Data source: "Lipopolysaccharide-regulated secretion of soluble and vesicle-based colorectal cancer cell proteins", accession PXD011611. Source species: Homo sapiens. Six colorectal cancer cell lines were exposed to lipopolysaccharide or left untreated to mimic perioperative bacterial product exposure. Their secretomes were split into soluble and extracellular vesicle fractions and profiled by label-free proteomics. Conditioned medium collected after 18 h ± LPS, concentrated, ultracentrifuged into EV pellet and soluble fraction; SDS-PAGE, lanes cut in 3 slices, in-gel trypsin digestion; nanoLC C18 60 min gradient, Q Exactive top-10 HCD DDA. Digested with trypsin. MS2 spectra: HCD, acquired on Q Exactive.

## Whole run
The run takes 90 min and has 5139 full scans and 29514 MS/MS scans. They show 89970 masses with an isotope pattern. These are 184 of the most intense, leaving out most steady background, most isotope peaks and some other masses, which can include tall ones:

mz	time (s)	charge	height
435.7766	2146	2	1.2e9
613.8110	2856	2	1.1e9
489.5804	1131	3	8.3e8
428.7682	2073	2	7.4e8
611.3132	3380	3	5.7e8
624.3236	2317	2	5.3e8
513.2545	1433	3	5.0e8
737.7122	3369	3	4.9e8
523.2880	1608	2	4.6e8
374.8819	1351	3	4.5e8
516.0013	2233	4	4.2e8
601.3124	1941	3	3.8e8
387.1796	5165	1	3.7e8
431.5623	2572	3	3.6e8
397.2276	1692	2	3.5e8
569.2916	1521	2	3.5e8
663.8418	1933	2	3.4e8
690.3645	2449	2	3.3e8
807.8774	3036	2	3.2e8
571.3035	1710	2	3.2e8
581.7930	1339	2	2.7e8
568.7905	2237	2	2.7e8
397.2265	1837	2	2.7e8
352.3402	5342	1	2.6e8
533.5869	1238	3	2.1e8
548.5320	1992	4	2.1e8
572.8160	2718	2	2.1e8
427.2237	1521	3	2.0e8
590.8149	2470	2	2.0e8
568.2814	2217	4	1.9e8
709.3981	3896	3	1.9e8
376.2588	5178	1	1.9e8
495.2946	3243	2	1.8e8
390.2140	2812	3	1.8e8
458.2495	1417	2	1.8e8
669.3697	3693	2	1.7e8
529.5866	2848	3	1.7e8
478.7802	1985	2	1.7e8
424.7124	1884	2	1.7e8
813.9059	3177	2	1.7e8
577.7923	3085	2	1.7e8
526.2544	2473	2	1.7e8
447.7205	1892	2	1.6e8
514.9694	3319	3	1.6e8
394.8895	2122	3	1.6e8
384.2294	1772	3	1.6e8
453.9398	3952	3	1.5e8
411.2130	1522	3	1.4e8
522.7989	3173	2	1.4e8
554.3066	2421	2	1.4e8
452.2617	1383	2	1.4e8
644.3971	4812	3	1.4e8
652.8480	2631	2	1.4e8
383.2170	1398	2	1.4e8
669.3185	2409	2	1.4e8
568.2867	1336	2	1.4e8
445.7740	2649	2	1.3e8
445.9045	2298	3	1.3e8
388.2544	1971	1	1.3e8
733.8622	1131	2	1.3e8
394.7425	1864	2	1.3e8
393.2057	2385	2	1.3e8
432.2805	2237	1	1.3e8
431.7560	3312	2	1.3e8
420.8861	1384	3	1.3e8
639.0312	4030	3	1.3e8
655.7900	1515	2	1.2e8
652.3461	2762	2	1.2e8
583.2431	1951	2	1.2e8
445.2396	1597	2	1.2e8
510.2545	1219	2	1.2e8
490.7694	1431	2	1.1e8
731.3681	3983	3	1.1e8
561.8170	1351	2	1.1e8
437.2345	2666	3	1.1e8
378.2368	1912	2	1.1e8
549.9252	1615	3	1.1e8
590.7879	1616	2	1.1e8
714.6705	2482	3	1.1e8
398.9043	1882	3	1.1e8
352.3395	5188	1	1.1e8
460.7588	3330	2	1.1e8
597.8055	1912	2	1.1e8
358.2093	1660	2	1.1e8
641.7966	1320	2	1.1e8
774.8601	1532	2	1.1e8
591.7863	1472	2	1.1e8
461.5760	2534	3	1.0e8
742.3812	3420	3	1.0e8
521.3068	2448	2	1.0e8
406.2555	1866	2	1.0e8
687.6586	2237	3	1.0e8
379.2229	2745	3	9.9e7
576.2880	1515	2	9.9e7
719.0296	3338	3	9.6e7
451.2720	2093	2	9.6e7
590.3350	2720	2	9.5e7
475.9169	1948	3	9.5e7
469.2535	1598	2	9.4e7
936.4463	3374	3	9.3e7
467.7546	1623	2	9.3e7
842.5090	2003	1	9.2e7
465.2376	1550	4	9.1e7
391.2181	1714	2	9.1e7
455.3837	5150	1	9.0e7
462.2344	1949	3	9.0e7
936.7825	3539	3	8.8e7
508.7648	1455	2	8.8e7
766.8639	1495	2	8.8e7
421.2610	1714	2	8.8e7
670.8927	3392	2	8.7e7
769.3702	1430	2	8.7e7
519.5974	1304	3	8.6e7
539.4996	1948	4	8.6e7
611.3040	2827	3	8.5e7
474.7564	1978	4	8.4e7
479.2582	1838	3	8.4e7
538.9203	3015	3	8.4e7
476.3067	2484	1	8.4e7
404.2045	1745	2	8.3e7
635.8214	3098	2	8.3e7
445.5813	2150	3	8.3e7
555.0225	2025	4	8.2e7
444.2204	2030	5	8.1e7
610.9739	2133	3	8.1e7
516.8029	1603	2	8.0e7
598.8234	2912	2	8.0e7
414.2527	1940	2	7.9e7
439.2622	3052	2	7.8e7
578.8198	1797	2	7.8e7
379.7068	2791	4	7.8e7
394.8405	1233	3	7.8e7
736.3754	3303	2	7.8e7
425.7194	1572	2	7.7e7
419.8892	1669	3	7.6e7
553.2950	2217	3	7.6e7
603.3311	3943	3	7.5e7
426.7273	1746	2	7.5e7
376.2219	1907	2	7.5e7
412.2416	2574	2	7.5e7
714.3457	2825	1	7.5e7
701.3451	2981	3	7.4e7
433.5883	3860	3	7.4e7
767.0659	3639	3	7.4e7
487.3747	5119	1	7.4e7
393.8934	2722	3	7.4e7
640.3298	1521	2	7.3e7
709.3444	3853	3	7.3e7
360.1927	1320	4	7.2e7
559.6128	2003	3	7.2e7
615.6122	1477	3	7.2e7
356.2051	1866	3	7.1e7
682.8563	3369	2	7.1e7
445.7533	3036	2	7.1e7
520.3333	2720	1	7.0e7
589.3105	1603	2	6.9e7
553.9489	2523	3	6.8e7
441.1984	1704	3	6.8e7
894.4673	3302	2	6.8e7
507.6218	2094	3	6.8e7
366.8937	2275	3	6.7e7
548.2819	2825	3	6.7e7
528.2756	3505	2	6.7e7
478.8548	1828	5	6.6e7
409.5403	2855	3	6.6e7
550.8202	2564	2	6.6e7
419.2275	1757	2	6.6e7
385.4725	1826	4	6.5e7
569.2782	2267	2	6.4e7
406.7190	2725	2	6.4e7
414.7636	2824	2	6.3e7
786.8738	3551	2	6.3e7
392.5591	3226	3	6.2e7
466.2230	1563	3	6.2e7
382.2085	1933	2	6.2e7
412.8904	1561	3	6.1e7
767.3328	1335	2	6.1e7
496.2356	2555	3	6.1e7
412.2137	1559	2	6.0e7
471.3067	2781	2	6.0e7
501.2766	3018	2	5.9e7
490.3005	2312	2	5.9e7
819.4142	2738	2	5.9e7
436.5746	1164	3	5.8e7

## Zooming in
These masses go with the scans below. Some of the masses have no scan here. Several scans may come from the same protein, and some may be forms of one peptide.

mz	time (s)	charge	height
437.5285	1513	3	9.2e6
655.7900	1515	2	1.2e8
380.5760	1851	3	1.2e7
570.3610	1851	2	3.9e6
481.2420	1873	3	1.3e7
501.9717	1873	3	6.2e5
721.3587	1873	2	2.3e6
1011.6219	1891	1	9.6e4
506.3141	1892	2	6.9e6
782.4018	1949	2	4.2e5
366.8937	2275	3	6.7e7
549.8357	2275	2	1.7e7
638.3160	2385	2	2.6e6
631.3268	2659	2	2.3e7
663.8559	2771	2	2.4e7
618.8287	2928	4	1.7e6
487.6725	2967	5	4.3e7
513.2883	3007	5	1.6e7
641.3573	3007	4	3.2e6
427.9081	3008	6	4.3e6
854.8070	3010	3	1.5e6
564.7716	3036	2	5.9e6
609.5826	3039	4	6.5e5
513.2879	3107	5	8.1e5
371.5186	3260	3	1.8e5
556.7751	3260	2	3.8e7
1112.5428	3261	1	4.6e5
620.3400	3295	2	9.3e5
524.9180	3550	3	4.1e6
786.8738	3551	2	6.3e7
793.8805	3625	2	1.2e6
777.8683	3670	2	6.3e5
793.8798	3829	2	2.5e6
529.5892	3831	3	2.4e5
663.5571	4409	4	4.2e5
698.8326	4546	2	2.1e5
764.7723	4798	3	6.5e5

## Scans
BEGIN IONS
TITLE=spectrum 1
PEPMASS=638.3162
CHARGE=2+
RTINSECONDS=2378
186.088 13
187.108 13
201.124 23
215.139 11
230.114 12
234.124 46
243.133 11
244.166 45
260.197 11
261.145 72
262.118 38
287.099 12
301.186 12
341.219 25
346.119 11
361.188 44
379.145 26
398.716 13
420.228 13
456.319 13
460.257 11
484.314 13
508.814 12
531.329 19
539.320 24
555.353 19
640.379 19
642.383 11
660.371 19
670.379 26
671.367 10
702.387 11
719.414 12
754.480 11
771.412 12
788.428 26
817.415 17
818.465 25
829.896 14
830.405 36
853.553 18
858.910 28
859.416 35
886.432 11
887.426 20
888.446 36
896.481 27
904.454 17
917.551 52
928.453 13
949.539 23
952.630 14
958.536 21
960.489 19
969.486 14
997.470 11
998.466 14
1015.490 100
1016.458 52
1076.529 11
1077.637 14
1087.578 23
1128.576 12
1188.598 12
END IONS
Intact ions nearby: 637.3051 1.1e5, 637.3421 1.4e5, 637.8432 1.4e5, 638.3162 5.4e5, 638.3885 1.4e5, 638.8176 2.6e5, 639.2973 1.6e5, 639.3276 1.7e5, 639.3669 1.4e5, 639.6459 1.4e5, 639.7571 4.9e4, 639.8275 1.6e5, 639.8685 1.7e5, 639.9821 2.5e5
Fragment annotation:
ion	m/z
y2	261.15
b4	484.31
b5	555.35
b6	670.38
b7	830.41
b8	887.43
b9	1015.49
b10	1128.58
y2-H2O	243.13
b9-NH3	998.47
a4	456.32
a6	642.38
int C[Carbamidomethyl]GQ	346.12
Candidate: KIT[Formyl]IADC[Carbamidomethyl]GQLE (70%) / [Formyl]-KITIADC[Carbamidomethyl]GQLE (10%)
Protein: Peptidyl-prolyl cis-trans isomerase A (PPIA, P62937), if the peptide is right

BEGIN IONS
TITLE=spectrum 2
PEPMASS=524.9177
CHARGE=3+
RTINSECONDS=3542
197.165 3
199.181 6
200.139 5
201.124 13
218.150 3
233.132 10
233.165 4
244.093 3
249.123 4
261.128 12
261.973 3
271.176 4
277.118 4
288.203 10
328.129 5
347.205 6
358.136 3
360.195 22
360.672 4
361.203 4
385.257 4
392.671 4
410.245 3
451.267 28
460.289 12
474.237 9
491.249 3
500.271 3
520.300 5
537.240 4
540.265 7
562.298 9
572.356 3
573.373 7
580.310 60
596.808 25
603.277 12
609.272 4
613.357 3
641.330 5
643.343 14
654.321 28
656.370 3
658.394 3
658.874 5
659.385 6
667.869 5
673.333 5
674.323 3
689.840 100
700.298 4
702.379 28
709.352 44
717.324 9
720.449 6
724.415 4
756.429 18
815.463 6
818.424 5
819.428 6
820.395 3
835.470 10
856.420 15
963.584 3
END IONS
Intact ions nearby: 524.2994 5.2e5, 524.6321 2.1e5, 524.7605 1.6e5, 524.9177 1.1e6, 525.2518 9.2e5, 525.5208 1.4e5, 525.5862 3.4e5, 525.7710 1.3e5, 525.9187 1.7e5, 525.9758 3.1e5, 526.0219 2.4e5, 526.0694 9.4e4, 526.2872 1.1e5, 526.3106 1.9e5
Fragment annotation:
ion	m/z
y2	288.20
y3	451.27
y4	580.31
y5	709.35
y6	856.42
b2	261.13
b3	360.20
b4	474.24
b5	603.28
b6	717.32
y2-NH3	271.18
y4-H2O	562.30
b6-NH3	700.30
a2	233.13
int NEN	358.14
Candidate: M[Oxidation]LVNENFEEYLR (99%)
Protein: Retinol-binding protein 1 (RBP1, P09455)

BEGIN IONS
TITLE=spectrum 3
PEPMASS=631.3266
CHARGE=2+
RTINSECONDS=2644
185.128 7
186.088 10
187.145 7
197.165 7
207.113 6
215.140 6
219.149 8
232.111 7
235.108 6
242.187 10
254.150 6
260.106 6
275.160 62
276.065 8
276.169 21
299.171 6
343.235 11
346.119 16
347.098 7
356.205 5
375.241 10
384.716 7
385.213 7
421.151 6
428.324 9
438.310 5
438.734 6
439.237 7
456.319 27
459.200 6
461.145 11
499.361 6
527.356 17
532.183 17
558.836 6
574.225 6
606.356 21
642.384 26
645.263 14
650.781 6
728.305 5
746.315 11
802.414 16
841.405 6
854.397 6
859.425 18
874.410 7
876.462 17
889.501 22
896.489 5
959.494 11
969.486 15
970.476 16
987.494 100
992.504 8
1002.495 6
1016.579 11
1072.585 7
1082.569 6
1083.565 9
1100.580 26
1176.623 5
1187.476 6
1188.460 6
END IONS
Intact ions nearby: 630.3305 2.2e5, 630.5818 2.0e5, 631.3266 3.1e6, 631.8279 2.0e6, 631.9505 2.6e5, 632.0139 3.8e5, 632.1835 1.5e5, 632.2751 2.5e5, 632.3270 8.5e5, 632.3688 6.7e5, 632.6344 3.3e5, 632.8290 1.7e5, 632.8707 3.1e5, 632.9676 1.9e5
Fragment annotation:
ion	m/z
y2	275.16
b2	242.19
b3	343.24
b4	456.32
b5	527.36
b6	642.38
b7	802.41
b9	987.49
b10	1100.58
y3-H2O	385.21
b4-H2O	438.31
b9-H2O	969.49
b9-NH3	970.48
b10-H2O	1082.57
a4	428.32
a5	499.36
a9	959.49
a10	1072.59
int IA	185.13
int GQ	186.09
int IT-CO	187.15
int IT	215.14
int DC[Carbamidomethyl]	276.07
int GQL	299.17
int C[Carbamidomethyl]GQ	346.12
int C[Carbamidomethyl]GQL	459.20
int DC[Carbamidomethyl]GQ	461.15
Candidate: KITIADC[Carbamidomethyl]GQLE[Methyl] (90%)
Protein: Peptidyl-prolyl cis-trans isomerase A (PPIA, P62937)

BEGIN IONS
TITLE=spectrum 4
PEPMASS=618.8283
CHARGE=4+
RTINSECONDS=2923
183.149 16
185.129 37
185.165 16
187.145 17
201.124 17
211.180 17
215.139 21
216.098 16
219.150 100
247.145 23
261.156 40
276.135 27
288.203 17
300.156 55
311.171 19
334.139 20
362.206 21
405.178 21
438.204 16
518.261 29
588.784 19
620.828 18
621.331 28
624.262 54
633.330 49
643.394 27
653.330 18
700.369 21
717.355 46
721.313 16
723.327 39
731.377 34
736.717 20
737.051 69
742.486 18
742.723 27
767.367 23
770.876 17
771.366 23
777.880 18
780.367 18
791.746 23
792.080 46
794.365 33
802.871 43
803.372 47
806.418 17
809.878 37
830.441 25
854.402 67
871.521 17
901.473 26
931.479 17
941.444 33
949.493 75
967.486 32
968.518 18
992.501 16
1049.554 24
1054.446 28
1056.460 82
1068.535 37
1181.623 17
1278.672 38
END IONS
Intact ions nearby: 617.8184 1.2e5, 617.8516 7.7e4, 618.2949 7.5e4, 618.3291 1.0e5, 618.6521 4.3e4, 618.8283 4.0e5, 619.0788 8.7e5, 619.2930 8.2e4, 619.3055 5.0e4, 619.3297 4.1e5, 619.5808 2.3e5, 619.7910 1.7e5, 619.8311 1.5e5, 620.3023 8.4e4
Fragment annotation:
ion	m/z
y2	261.16
y3	362.21
y5	653.33
y6	767.37
y7	854.40
y8	967.49
y9	1068.54
y10	1181.62
y11	1278.67
y16²⁺	949.49
y16³⁺	633.33
y18²⁺	1049.55
y19³⁺	742.72
y20³⁺	791.75
b2	247.15
a2	219.15
y20³⁺+i	792.08
Candidate: VFQSLPHE[Methyl]NKPLTLSNYQTNK (75%) / VFQSLPHENK[Methyl]PLTLSNYQTNK (5%)
Protein: Cystatin-B (CSTB, P04080)

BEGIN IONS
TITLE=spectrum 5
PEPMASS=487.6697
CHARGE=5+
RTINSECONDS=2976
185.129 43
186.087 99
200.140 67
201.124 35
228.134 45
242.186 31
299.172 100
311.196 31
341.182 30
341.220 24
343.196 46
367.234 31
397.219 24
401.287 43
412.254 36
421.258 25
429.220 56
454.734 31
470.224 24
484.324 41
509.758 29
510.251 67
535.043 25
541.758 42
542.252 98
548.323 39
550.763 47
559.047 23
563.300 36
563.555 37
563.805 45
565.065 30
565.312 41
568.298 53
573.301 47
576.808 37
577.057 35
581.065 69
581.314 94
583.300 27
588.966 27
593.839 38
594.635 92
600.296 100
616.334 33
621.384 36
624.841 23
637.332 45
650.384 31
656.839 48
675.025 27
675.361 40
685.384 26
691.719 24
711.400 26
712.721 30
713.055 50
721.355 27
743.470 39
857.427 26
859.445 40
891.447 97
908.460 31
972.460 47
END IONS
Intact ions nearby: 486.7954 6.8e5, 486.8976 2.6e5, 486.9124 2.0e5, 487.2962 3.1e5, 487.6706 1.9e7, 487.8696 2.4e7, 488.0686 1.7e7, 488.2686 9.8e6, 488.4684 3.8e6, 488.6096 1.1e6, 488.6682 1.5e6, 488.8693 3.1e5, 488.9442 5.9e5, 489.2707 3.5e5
Fragment annotation:
ion	m/z
y3	401.29
y4	548.32
y5	685.38
y5²⁺	343.20
y7	857.43
y7²⁺	429.22
y8	972.46
y9²⁺	550.76
y10²⁺	600.30
y11²⁺	656.84
y12²⁺	721.36
y15²⁺	891.45
y15³⁺	594.64
y16³⁺	637.33
y17³⁺	675.03
y18³⁺	712.72
b2	185.13
b3	299.17
b4	412.25
y4-CH4SO	484.32
y5-CH4SO	621.38
y5-CH4SO²⁺	311.20
y7-CH4SO²⁺	397.22
y8-CH4SO	908.46
y9-H2O²⁺	541.76
y9-NH3²⁺	542.25
y10-CH4SO²⁺	568.30
y11-CH4SO²⁺	624.84
y15-CH4SO²⁺	859.45
b7-NH3²⁺	367.23
int AN	186.09
int NL-CO	200.14
int NL	228.13
int LK	242.19
int KPD	341.18
int NLL	341.22
int PDKE	470.22
y17³⁺+i	675.36
y18³⁺+i	713.06
Candidate: IANLLKPDKEIVQDGDHM[Oxidation]IIR (99%)
Protein: Retinol-binding protein 1 (RBP1, P09455)

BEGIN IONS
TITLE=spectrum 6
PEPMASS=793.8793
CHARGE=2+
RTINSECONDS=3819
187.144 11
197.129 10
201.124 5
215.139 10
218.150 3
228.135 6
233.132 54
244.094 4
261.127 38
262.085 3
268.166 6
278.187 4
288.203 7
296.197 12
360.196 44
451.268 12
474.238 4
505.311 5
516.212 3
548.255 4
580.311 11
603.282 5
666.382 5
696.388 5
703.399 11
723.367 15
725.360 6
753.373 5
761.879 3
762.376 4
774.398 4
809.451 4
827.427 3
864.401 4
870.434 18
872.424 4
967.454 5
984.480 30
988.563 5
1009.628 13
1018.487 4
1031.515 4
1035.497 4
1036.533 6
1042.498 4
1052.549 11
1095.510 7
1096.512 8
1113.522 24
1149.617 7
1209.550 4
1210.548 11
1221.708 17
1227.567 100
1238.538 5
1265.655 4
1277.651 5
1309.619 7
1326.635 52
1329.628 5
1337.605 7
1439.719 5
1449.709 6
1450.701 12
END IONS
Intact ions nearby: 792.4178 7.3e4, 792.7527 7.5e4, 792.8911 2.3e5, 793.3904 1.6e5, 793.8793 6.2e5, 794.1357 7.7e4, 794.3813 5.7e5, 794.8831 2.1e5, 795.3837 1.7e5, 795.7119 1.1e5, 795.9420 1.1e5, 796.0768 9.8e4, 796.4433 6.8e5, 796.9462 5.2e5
Against scan 2, the neutral mass is about 14.01 Da heavier. Shared peaks include scan 2's b2, b3, b4, b5, y2, y3 and y4. Shifted by that mass: scan 2's y5 to 723.37, y6 to 870.43.
Fragment annotation:
ion	m/z
y2	288.20
y3	451.27
y4	580.31
y5	723.37
y6	870.43
y7	984.48
y8	1113.52
y9	1227.57
y10	1326.64
y11	1439.72
b2	261.13
b3	360.20
b4	474.24
b5	603.28
b7	864.40
y7-NH3	967.45
y8-H2O	1095.51
y8-H2O²⁺	548.26
y9-H2O	1209.55
y9-NH3	1210.55
y10-NH3	1309.62
b2-CH4SO	197.13
b3-CH4SO	296.20
a2	233.13
precursor-CH4SO²⁺	761.88
int NE	244.09
precursor-CH4SO²⁺+i	762.38
y8-H2O+i	1096.51
Candidate: M[Oxidation]LVNENFE[Methyl]EYLR (85%)
Protein: Retinol-binding protein 1 (RBP1, P09455)

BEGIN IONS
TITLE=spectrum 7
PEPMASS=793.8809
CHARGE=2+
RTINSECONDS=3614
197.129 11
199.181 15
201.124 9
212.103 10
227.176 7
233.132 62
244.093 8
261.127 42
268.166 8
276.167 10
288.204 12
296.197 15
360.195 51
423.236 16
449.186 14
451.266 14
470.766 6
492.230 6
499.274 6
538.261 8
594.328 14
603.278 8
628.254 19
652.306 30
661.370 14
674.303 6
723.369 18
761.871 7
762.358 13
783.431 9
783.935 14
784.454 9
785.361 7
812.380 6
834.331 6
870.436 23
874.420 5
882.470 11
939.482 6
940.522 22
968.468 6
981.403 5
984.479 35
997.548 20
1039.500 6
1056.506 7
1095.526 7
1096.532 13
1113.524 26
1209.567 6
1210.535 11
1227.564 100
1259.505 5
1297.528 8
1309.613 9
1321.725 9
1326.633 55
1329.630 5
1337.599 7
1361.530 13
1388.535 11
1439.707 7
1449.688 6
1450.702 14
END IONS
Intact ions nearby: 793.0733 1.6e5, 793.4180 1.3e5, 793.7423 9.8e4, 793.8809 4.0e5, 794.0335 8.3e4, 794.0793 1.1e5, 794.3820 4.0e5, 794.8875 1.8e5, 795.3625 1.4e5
Same precursor as scan 6, but 3 min earlier. A modification may sit on another residue here, which would move the fragments between the two sites. Shared peaks include that scan's y3, y5, y6, y7, y8, y9, y10 and y11.
Fragment annotation:
ion	m/z
y2	288.20
y3	451.27
y4	594.33
y5	723.37
y6	870.44
y7	984.48
y8	1113.52
y9	1227.56
y10	1326.63
y11	1439.71
b2	261.13
b3	360.20
b5	603.28
y9-NH3	1210.54
y10-NH3	1309.61
b2-CH4SO	197.13
b3-CH4SO	296.20
a2	233.13
precursor-NH3²⁺	785.36
int NE	244.09
Candidate: M[Oxidation]LVNENFEE[Methyl]YLR (85%)
Protein: Retinol-binding protein 1 (RBP1, P09455)

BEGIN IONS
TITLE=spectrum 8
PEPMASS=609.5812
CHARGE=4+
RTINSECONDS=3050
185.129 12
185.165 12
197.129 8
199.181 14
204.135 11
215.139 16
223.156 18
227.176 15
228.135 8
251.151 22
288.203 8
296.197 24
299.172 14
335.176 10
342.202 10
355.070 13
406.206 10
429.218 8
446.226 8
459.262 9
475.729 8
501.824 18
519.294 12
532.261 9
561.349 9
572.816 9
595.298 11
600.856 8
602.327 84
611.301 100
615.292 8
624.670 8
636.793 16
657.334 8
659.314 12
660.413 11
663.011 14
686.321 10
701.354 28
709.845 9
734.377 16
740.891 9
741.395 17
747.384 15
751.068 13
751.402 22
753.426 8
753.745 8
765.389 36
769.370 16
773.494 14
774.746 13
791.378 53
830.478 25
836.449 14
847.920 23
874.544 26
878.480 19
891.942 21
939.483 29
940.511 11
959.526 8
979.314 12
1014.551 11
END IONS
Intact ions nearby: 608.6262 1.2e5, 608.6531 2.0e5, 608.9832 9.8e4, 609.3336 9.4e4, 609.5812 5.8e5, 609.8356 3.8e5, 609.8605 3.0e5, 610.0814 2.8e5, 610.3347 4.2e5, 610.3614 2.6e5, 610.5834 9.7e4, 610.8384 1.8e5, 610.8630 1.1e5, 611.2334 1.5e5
Fragment annotation:
ion	m/z
y2	288.20
y7²⁺	429.22
y11²⁺	657.33
y15²⁺	891.94
y19³⁺	751.07
y20³⁺	774.75
b2	185.13
b3	299.17
y19³⁺+i	751.40
Candidate: IANLLKPDKEIVQ[Deamidated]DGDHM[Oxidation]IIR (35%)
Protein: Retinol-binding protein 1 (RBP1, P09455), if the peptide is right

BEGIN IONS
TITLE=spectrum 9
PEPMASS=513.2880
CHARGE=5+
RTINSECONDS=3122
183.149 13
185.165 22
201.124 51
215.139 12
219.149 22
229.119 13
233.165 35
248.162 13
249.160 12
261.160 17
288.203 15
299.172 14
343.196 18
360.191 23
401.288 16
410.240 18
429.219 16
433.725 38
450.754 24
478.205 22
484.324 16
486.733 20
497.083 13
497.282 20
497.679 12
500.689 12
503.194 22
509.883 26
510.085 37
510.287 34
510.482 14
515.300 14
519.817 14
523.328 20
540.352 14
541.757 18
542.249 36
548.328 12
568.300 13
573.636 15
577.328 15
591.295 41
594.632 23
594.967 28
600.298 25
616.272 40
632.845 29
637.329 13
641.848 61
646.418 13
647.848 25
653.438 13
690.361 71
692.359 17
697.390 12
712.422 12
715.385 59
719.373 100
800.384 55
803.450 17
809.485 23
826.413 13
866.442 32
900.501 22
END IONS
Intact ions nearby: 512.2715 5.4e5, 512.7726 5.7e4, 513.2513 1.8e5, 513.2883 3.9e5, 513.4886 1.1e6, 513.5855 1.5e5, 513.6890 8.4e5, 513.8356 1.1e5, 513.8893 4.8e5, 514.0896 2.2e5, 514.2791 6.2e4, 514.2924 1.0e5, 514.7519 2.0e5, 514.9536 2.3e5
Against scan 5, the neutral mass is about 128.09 Da heavier. Shared peaks include that scan's y3, y4, y5²⁺, y7²⁺, y10²⁺, y15³⁺ and y16³⁺. Shifted by that mass: scan 5's b4 to 540.35 (b5 here).
Fragment annotation:
ion	m/z
y2	288.20
y3	401.29
y4	548.33
y5²⁺	343.20
y7²⁺	429.22
y8²⁺	486.73
y10²⁺	600.30
y15³⁺	594.63
y16³⁺	637.33
b5	540.35
b6	653.44
y4-CH4SO	484.32
y9-H2O²⁺	541.76
y9-NH3²⁺	542.25
y10-CH4SO²⁺	568.30
y10-H2O²⁺	591.30
b4-NH3	410.24
b5-NH3	523.33
precursor-NH3⁵⁺	509.88
int IAN	299.17
precursor-NH3⁵⁺+i	510.09
precursor-NH3⁵⁺+2i	510.29
y15³⁺+i	594.97
Candidate: KIANLLKPDKEIVQDGDHM[Oxidation]IIR (90%)
Protein: Retinol-binding protein 1 (RBP1, P09455)

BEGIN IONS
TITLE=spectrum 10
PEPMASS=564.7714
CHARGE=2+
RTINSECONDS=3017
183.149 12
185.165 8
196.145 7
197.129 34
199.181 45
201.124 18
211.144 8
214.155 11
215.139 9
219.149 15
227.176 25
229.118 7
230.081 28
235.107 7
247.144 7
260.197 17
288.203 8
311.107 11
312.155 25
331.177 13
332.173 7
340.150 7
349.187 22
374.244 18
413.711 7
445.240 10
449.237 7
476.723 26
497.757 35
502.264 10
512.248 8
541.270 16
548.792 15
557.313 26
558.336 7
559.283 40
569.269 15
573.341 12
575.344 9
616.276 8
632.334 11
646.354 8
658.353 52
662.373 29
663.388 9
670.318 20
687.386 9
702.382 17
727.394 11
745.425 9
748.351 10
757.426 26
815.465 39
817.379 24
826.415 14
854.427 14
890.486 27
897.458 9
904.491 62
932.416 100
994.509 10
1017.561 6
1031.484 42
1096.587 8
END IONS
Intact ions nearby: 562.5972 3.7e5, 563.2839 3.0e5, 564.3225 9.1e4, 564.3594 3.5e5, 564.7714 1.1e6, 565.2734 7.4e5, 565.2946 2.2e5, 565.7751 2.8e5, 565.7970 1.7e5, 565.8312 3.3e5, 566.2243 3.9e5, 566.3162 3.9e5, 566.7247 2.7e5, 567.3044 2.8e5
Fragment annotation:
ion	m/z
y2	349.19
y3	512.25
y4	569.27
y5	670.32
y6	817.38
y7	932.42
y8	1031.48
b2	197.13
b3	312.16
y2-H2O	331.18
Candidate: PVDFTGYW[Oxidation]K (75%)
Protein: Retinol-binding protein 1 (RBP1, P09455), if the peptide is right

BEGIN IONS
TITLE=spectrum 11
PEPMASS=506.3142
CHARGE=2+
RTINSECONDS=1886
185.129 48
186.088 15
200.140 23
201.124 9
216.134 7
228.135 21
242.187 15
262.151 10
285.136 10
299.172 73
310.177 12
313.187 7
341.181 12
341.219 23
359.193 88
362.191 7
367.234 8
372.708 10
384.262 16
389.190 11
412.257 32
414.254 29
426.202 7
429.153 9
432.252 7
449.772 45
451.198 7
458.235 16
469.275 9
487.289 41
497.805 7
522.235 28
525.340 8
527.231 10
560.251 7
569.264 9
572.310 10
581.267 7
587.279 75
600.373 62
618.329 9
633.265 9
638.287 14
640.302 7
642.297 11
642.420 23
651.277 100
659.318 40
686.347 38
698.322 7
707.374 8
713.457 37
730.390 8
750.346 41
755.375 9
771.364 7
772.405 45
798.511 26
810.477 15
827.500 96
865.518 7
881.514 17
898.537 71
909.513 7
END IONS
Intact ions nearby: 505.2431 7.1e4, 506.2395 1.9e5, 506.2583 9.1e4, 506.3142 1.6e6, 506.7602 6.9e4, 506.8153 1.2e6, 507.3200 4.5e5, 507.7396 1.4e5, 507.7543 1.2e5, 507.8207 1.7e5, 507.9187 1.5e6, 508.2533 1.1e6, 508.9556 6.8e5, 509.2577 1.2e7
Against scan 5, this peptide measures about 1422.70 Da lighter. Shared peaks include scan 5's b2, b3 and b4.
Fragment annotation:
ion	m/z
y3	359.19
y4	487.29
y5	600.37
y6	713.46
y7	827.50
y7²⁺	414.25
y8	898.54
y8²⁺	449.77
b2	185.13
b3	299.17
b4	412.26
b5	525.34
b8	865.52
y3-H2O	341.18
y4-H2O	469.28
y7-NH3	810.48
y8-NH3	881.51
b7-NH3²⁺	367.23
a4	384.26
precursor-NH3²⁺	497.81
int AN	186.09
int NL-CO	200.14
int NL	228.14
int LK	242.19
int NLL	341.22
Candidate: IANLLKPDK (99%)
Protein: Retinol-binding protein 1 (RBP1, P09455)

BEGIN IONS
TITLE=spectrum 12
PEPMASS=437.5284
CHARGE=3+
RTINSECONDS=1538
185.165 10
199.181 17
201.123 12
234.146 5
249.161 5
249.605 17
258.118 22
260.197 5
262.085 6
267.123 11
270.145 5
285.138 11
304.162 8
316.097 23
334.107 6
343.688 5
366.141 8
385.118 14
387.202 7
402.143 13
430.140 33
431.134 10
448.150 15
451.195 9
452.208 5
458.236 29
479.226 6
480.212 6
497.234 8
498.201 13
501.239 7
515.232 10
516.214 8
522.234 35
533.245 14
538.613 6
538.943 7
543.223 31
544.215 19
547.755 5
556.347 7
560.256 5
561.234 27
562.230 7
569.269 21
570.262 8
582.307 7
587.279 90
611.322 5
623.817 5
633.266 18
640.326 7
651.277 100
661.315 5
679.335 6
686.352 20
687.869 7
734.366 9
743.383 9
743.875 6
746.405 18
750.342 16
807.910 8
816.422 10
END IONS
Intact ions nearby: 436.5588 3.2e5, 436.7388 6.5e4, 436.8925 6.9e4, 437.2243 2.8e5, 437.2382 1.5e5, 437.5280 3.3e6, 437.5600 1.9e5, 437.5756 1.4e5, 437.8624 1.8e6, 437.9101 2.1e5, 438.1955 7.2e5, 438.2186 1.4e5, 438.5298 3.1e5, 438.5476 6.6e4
Fragment annotation:
ion	m/z
y2	304.16
y3	451.20
y4	522.23
y5	651.28
y6	750.34
b3	334.11
b4	448.15
b5	561.23
y3-CH4SO	387.20
y4-CH4SO	458.24
y5-CH4SO	587.28
y5-H2O	633.27
y6-CH4SO	686.35
b3-H2O	316.10
b4-H2O	430.14
b5-CH4SO	497.23
b5-H2O	543.22
Candidate: EGM[Oxidation]NIVEAM[Oxidation]ER (99%)
Protein: Peptidyl-prolyl cis-trans isomerase A (PPIA, P62937)

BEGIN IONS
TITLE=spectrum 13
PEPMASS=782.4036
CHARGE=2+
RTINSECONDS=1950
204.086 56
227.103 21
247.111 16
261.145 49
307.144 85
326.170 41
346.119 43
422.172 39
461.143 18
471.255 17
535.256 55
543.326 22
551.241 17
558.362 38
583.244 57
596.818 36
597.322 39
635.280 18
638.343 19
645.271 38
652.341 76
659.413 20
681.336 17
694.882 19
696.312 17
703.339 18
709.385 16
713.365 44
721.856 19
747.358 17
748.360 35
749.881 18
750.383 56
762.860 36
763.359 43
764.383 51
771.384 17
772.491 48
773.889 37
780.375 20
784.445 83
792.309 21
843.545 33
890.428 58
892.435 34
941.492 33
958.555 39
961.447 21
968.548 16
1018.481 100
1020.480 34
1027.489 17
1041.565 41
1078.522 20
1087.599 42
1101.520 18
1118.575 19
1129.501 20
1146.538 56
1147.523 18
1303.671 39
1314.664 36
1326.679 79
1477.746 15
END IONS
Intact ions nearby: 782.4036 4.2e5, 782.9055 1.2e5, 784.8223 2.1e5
Fragment annotation:
ion	m/z
y2	261.15
y7	792.31
b5	558.36
b6	659.41
b7	772.49
b8	843.55
b9	958.56
b10	1118.58
b12	1303.67
b12²⁺	652.34
y10-H2O	1101.52
precursor-NH3²⁺	773.89
Candidate: TSKKITIADC[Carbamidomethyl]GQLE (99%)
Protein: Peptidyl-prolyl cis-trans isomerase A (PPIA, P62937)

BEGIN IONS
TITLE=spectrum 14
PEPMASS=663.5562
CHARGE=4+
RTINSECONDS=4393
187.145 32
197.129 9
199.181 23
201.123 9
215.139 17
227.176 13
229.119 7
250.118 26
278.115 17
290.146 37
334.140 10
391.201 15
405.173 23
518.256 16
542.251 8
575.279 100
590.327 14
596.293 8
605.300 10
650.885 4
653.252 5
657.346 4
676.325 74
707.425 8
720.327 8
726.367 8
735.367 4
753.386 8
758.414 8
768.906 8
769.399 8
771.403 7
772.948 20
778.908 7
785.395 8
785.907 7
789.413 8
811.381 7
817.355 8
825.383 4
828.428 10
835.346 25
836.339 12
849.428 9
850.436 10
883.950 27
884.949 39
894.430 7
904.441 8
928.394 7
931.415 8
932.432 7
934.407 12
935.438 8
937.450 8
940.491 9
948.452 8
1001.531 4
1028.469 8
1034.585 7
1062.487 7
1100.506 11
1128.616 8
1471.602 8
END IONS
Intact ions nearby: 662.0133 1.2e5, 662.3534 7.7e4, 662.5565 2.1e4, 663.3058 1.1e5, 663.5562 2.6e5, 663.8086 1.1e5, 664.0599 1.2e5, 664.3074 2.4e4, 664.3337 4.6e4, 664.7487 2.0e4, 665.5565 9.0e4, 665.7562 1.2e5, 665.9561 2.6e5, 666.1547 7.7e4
Fragment annotation:
ion	m/z
y2	290.15
y3	405.17
y4	518.26
y5	575.28
y6	676.33
y7	789.41
y8	904.44
b2	278.12
b3	391.20
b5	653.25
b7	928.39
b15²⁺	931.42
y7-H2O	771.40
a2	250.12
Candidate: NYIM[Oxidation]DFQVGKEFEEDLTGIDDR at M+1 (99%)
Protein: Retinol-binding protein 1 (RBP1, P09455)

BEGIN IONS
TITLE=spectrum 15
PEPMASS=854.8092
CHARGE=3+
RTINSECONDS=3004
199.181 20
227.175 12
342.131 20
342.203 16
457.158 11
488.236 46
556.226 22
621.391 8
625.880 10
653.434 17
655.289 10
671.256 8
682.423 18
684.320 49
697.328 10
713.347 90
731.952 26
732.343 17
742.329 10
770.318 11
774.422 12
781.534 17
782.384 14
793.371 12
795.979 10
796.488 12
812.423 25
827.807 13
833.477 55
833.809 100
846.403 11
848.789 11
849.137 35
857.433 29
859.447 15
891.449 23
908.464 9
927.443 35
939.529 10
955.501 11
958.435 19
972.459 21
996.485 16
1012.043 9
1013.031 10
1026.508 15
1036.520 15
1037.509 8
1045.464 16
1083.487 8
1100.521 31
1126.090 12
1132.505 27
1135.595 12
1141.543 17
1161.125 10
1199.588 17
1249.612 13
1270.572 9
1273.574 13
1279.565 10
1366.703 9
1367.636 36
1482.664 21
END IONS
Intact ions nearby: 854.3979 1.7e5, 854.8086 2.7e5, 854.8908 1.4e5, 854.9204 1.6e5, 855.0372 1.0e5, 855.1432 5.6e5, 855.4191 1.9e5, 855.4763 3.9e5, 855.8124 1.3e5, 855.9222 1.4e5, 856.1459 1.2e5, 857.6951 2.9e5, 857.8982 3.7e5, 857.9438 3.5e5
Relative to scan 5, this peptide measures about 128.09 Da heavier. Recurring here: that scan's y7, y8 and y15²⁺.
Fragment annotation:
ion	m/z
y7	857.43
y8	972.46
y9	1100.52
y10	1199.59
y15²⁺	891.45
y16²⁺	955.50
y17²⁺	1012.04
y20²⁺	1161.13
y20³⁺	774.42
b6	653.43
b7	781.53
b11²⁺	625.88
b12²⁺	682.42
b13²⁺	731.95
b14²⁺	795.98
b17²⁺	939.53
y5-CH4SO	621.39
y8-CH4SO	908.46
y9-CH4SO	1036.52
y9-NH3	1083.49
y10-CH4SO	1135.60
y15-CH4SO²⁺	859.45
precursor-CH4SO³⁺	833.48
precursor-NH3³⁺	849.14
int EIV	342.20
b14²⁺+i	796.49
precursor-CH4SO³⁺+i	833.81
Candidate: KIANLLKPDKEIVQDGDHM[Oxidation]IIR (90%)
Protein: Retinol-binding protein 1 (RBP1, P09455)

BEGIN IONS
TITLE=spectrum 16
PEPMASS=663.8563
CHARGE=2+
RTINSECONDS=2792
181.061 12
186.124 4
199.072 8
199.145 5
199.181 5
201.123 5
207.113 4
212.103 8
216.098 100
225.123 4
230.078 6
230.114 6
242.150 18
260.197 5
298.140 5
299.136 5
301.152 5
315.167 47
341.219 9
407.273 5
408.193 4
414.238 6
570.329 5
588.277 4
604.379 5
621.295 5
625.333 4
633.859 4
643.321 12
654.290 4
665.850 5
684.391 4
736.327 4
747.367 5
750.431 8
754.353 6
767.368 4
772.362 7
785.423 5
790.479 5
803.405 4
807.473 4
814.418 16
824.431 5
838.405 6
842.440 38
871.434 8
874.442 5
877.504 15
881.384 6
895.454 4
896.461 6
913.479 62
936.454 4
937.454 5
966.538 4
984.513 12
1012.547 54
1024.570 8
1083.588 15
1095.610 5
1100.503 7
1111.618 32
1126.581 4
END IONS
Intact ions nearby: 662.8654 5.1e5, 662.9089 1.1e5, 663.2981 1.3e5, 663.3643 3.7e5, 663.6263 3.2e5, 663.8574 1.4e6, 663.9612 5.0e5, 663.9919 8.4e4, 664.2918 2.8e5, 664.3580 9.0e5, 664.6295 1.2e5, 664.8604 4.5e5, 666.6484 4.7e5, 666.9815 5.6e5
Fragment annotation:
ion	m/z
y2	260.20
y4	570.33
y6	785.42
y7	842.44
y8	913.48
y9	1012.55
y10	1111.62
b2	216.10
b3	315.17
b4	414.24
y7-H2O	824.43
b2-NH3	199.07
b3-NH3	298.14
b7-H2O	625.33
int VV	199.15
Candidate: SQVVAGTNYFIK (99%)
Protein: Cystatin-B (CSTB, P04080)
Further peaks fit a co-eluting peptide: ASAAFSSVGSVITK/2 at m/z 662.86, with b3 230.11, b4 301.15, y9 877.50, y10 1024.57, y11 1095.61

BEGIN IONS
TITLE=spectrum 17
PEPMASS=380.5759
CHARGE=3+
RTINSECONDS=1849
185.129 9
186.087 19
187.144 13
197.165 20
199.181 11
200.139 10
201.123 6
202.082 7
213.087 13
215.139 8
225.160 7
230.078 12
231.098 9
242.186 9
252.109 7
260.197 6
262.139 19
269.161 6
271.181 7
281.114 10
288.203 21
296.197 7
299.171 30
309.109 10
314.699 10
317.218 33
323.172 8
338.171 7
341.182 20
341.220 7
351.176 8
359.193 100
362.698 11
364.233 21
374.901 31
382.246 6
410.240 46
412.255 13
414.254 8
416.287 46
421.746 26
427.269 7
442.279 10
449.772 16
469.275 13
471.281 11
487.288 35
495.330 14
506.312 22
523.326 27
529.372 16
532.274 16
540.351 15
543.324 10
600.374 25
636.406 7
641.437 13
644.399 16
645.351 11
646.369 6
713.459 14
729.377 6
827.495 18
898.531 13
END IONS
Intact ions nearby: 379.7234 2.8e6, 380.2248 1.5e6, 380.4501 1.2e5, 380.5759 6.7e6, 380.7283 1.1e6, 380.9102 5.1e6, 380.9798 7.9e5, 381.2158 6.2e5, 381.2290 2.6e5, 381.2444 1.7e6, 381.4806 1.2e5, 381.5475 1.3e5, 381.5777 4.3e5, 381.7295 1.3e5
Compared with scan 11, the neutral mass is about 128.09 Da heavier. Shared peaks include scan 11's y3, y4, y5, y6, y7, y7²⁺, y8 and y8²⁺. Shifted by that mass: that scan's b3 to 427.27 (b4 here), b4 to 540.35 (b5 here).
Fragment annotation:
ion	m/z
y2	262.14
y3	359.19
y4	487.29
y5	600.37
y6	713.46
y7	827.50
y7²⁺	414.25
y8	898.53
y8²⁺	449.77
y9²⁺	506.31
b2	242.19
b4	427.27
b5	540.35
y3-H2O	341.18
y4-H2O	469.28
b2-NH3	225.16
b3-NH3	296.20
b4-NH3	410.24
b5-NH3	523.33
b6-NH3	636.41
precursor-NH3³⁺	374.90
int IA	185.13
int AN	186.09
int PD	213.09
int IAN	299.17
int NLL	341.22
int IANL	412.26
Candidate: KIANLLKPDK (99%)
Protein: Retinol-binding protein 1 (RBP1, P09455)

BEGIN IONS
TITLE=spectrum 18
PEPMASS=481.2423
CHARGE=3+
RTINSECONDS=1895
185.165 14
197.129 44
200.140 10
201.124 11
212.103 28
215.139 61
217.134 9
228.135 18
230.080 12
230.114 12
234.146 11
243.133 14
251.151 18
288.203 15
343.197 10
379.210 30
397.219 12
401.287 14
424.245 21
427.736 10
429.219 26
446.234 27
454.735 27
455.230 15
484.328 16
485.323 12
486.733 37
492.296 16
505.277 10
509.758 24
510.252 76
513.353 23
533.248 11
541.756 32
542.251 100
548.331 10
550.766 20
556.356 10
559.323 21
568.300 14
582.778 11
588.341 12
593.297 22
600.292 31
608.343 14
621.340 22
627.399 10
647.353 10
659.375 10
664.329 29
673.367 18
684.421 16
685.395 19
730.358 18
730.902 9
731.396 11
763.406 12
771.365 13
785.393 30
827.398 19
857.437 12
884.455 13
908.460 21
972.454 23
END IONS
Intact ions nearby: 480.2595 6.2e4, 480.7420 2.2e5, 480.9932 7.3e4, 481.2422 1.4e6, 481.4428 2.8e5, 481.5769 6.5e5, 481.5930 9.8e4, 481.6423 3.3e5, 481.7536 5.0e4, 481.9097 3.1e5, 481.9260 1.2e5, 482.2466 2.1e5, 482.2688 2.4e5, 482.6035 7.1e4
Compared with scan 5, this peptide measures about 992.61 Da lighter. The peaks in common include scan 5's y4, y5, y5²⁺, y7, y7²⁺, y8, y9²⁺ and y10²⁺.
Fragment annotation:
ion	m/z
y2	288.20
y3	401.29
y4	548.33
y5	685.40
y5²⁺	343.20
y7	857.44
y7²⁺	429.22
y8	972.45
y8²⁺	486.73
y9²⁺	550.77
y10²⁺	600.29
b2	243.13
y4-CH4SO	484.33
y7-CH4SO²⁺	397.22
y8-CH4SO	908.46
y8-CH4SO²⁺	454.74
y9-H2O²⁺	541.76
y9-NH3²⁺	542.25
y10-CH4SO²⁺	568.30
a2	215.14
Candidate: EIVQDGDHM[Oxidation]IIR (99%)
Protein: Retinol-binding protein 1 (RBP1, P09455)

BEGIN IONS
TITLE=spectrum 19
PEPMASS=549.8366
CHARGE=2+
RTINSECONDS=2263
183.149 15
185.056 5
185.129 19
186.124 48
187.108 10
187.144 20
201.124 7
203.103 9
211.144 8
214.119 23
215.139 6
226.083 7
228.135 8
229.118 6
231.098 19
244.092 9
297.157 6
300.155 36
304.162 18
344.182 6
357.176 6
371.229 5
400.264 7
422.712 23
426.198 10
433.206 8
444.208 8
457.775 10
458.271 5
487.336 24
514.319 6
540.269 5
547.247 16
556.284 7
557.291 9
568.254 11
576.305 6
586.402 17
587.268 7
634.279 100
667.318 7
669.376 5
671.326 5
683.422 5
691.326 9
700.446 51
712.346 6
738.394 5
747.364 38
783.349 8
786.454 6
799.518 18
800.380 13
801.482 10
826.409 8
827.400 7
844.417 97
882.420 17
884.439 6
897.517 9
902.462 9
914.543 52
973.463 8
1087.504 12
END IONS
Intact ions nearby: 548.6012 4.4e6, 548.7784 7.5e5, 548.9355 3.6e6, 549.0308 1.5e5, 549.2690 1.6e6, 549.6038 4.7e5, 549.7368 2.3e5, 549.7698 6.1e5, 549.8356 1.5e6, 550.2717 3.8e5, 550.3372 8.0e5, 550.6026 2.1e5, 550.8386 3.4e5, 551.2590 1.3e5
Fragment annotation:
ion	m/z
y4	487.34
y5	586.40
y6	700.45
y7	799.52
y7²⁺	400.26
y8	914.54
y8²⁺	457.78
y9²⁺	514.32
b2	185.13
b3	300.16
y6-NH3	683.42
y8-NH3	897.52
Candidate: ALDVNVALRK (99%)
Protein: Retinol-binding protein 1 (RBP1, P09455)
Further peaks fit a co-eluting peptide: NVTELNEPLSNEER/3 at m/z 548.60, with b2 214.12, y2 304.16, y3 433.21, b4 444.21, y4 547.25, b5 557.29, y5 634.28, y6 747.36, b7 800.38, y7 844.42, y8 973.46, y9 1087.50

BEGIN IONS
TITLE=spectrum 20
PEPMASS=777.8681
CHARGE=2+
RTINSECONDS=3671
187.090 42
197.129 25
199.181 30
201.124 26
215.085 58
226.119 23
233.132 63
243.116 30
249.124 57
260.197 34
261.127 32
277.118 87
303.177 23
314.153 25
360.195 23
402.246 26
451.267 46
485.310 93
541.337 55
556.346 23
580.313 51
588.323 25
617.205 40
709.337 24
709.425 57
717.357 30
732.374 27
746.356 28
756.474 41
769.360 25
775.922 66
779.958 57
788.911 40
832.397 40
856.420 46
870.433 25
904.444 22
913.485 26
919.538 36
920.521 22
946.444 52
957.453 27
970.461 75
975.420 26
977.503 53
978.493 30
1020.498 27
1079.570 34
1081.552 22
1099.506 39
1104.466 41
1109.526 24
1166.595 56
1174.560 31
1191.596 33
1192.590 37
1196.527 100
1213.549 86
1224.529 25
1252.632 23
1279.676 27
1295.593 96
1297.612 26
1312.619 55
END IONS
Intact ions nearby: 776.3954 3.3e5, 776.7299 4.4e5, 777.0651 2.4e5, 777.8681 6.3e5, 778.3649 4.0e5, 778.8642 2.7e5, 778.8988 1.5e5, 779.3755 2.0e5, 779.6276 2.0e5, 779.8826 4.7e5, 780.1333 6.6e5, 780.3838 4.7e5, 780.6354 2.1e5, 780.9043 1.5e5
Fragment annotation: -
Candidate: no peptide assigned

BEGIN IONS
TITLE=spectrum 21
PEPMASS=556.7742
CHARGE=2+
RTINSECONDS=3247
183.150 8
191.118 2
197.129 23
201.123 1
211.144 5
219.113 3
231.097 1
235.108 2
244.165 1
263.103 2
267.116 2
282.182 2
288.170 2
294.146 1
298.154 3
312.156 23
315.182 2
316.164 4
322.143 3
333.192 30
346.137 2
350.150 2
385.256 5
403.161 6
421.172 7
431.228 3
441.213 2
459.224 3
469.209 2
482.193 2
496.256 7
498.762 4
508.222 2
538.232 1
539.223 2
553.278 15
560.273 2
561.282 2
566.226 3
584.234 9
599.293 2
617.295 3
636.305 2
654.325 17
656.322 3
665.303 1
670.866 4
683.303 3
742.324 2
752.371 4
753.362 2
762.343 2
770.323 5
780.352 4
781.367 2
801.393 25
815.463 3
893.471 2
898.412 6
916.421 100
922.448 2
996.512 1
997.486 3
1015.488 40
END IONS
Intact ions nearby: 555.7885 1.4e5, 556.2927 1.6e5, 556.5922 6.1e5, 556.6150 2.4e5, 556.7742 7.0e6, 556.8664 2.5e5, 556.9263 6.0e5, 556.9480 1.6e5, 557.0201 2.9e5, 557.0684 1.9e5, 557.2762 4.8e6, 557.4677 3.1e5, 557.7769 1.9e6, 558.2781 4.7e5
Fragment annotation:
ion	m/z
y2	333.19
y3	496.26
y4	553.28
y5	654.33
y6	801.39
y7	916.42
y8	1015.49
b2	197.13
b3	312.16
b4	459.22
b5	560.27
b6	617.30
b7	780.35
y2-H2O	315.18
y2-NH3	316.16
y7-H2O	898.41
y8-H2O	997.49
b3-H2O	294.15
b4-H2O	441.21
b7-H2O	762.34
a4	431.23
int DF-CO	235.11
int DF	263.10
int TGY	322.14
int YW	350.15
int DFTG	421.17
int FTGY	469.21
int TGYW	508.22
Candidate: PVDFTGYWK (99%)
Protein: Retinol-binding protein 1 (RBP1, P09455)

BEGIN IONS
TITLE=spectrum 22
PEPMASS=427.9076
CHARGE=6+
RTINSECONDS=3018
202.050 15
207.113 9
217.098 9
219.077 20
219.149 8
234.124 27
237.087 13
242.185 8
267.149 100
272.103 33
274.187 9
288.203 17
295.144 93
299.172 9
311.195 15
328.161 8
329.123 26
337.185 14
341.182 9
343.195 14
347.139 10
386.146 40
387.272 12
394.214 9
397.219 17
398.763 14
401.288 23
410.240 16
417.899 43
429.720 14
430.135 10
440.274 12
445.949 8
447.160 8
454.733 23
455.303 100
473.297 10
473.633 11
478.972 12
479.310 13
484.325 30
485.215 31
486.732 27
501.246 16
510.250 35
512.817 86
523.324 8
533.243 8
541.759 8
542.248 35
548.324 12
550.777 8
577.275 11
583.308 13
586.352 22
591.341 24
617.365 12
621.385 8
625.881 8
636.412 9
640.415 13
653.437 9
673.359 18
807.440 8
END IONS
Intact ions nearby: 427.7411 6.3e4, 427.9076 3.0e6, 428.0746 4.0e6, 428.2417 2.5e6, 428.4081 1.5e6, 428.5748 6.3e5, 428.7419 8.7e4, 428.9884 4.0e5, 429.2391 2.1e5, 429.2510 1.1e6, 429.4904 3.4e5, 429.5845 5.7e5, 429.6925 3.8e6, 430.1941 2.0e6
Same neutral mass as scan 9, in a different charge state, but 2 min earlier. The peaks in common include that scan's b6, y2, y3, y4, y5²⁺ and y8²⁺.
Fragment annotation:
ion	m/z
y2	288.20
y3	401.29
y4	548.32
y5²⁺	343.20
y8²⁺	486.73
b2	242.19
b6	653.44
b11²⁺	625.88
y4-CH4SO	484.33
y5-CH4SO	621.39
y5-CH4SO²⁺	311.20
y8-CH4SO²⁺	454.73
y9-H2O²⁺	541.76
y9-NH3²⁺	542.25
b4-NH3	410.24
b5-NH3	523.32
b6-NH3	636.41
b11-NH3²⁺	617.37
Candidate: KIANLLKPDKEIVQDGDHM[Oxidation]IIR (90%)
Protein: Retinol-binding protein 1 (RBP1, P09455)

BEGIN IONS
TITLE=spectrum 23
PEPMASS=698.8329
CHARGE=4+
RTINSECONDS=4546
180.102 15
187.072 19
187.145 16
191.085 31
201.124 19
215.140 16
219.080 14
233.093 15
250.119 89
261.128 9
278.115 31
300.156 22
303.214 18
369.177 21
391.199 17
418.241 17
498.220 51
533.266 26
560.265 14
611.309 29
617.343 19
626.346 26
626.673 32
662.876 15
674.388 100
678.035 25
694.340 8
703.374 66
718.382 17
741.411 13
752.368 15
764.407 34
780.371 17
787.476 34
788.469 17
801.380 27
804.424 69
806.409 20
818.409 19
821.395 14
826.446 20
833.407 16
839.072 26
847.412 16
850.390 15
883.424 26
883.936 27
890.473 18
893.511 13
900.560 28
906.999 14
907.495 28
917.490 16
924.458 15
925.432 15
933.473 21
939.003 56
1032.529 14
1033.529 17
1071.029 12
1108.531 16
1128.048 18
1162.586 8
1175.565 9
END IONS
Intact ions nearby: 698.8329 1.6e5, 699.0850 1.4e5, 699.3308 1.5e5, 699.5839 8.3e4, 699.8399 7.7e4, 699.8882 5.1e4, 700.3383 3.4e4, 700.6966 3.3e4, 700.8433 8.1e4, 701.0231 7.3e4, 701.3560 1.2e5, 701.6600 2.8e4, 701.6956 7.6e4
Fragment annotation:
ion	m/z
y2	303.21
y3	418.24
y4	533.27
y6	703.37
y7	804.42
y9	1032.53
y15²⁺	883.42
y19²⁺	1128.05
y19³⁺	752.37
y20³⁺	801.38
y21³⁺	839.07
b2	278.12
b3	391.20
y16-NH3²⁺	924.46
a2	250.12
precursor-H2O⁴⁺	694.34
y9+i	1033.53
Candidate: NYIM[Oxidation]DFQVGKEFE[Methyl]EDLTGIDDRK (30%) / NYIM[Oxidation]DFQVGKEFEE[Methyl]DLTGIDDRK (30%) / NYIM[Oxidation]DFQVGKE[Methyl]FEEDLTGIDDRK (25%)
Protein: Retinol-binding protein 1 (RBP1, P09455)

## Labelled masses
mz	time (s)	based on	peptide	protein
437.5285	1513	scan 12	EGM[Oxidation]NIVEAM[Oxidation]ER	PPIA
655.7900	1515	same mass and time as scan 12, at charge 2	EGM[Oxidation]NIVEAM[Oxidation]ER	PPIA
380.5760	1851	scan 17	KIANLLKPDK	RBP1
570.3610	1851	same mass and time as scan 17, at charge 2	KIANLLKPDK	RBP1
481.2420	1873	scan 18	EIVQDGDHM[Oxidation]IIR	RBP1
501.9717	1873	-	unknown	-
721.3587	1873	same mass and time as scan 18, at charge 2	EIVQDGDHM[Oxidation]IIR	RBP1
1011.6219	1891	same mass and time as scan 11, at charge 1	IANLLKPDK	RBP1
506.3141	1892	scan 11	IANLLKPDK	RBP1
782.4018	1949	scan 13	TSKKITIADC[Carbamidomethyl]GQLE	PPIA
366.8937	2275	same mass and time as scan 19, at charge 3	ALDVNVALRK	RBP1
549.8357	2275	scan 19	ALDVNVALRK	RBP1
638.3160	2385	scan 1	KIT[Formyl]IADC[Carbamidomethyl]GQLE (uncertain)	PPIA, if the peptide is right
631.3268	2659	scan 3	KITIADC[Carbamidomethyl]GQLE[Methyl]	PPIA
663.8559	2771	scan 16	SQVVAGTNYFIK	CSTB
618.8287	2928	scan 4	VFQSLPHE[Methyl]NKPLTLSNYQTNK (site uncertain)	CSTB
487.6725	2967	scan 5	IANLLKPDKEIVQDGDHM[Oxidation]IIR	RBP1
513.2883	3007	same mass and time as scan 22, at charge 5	KIANLLKPDKEIVQDGDHM[Oxidation]IIR	RBP1
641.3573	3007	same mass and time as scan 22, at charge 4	KIANLLKPDKEIVQDGDHM[Oxidation]IIR	RBP1
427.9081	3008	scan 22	KIANLLKPDKEIVQDGDHM[Oxidation]IIR	RBP1
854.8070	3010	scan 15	KIANLLKPDKEIVQDGDHM[Oxidation]IIR	RBP1
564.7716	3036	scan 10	PVDFTGYW[Oxidation]K (uncertain)	RBP1, if the peptide is right
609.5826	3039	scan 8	IANLLKPDKEIVQ[Deamidated]DGDHM[Oxidation]IIR (only a guess)	RBP1, if the peptide is right
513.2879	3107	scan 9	KIANLLKPDKEIVQDGDHM[Oxidation]IIR	RBP1
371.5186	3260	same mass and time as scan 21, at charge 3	PVDFTGYWK	RBP1
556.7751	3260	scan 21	PVDFTGYWK	RBP1
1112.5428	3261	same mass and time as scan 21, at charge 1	PVDFTGYWK	RBP1
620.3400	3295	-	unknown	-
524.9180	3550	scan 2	M[Oxidation]LVNENFEEYLR	RBP1
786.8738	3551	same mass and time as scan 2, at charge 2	M[Oxidation]LVNENFEEYLR	RBP1
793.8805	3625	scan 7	M[Oxidation]LVNENFEE[Methyl]YLR	RBP1
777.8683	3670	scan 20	unknown	-
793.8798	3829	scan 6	M[Oxidation]LVNENFE[Methyl]EYLR	RBP1
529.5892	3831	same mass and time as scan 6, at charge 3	M[Oxidation]LVNENFE[Methyl]EYLR	RBP1
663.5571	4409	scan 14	NYIM[Oxidation]DFQVGKEFEEDLTGIDDR at M+1	RBP1
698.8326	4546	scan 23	NYIM[Oxidation]DFQVGKEFE[Methyl]EDLTGIDDRK (site uncertain)	RBP1
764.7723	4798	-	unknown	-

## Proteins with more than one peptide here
- Scans 2, 5, 6, 7, 9, 11, 14, 15, 17, 18, 19, 21, 22 and 23: 10 peptides of Retinol-binding protein 1 (RBP1, P09455). These scans cover residues 2-53 and 60-82 of its 135 residues. Scans 8 and 10 may belong here too.
- Scans 3, 12 and 13: 3 peptides of Peptidyl-prolyl cis-trans isomerase A (PPIA, P62937). These scans cover residues 134-144 and 152-165 of its 165 residues. Scan 1 may belong here too.
- Scans 4 and 16: 2 peptides of Cystatin-B (CSTB, P04080). These scans cover residues 45-56 and 69-89 of its 98 residues.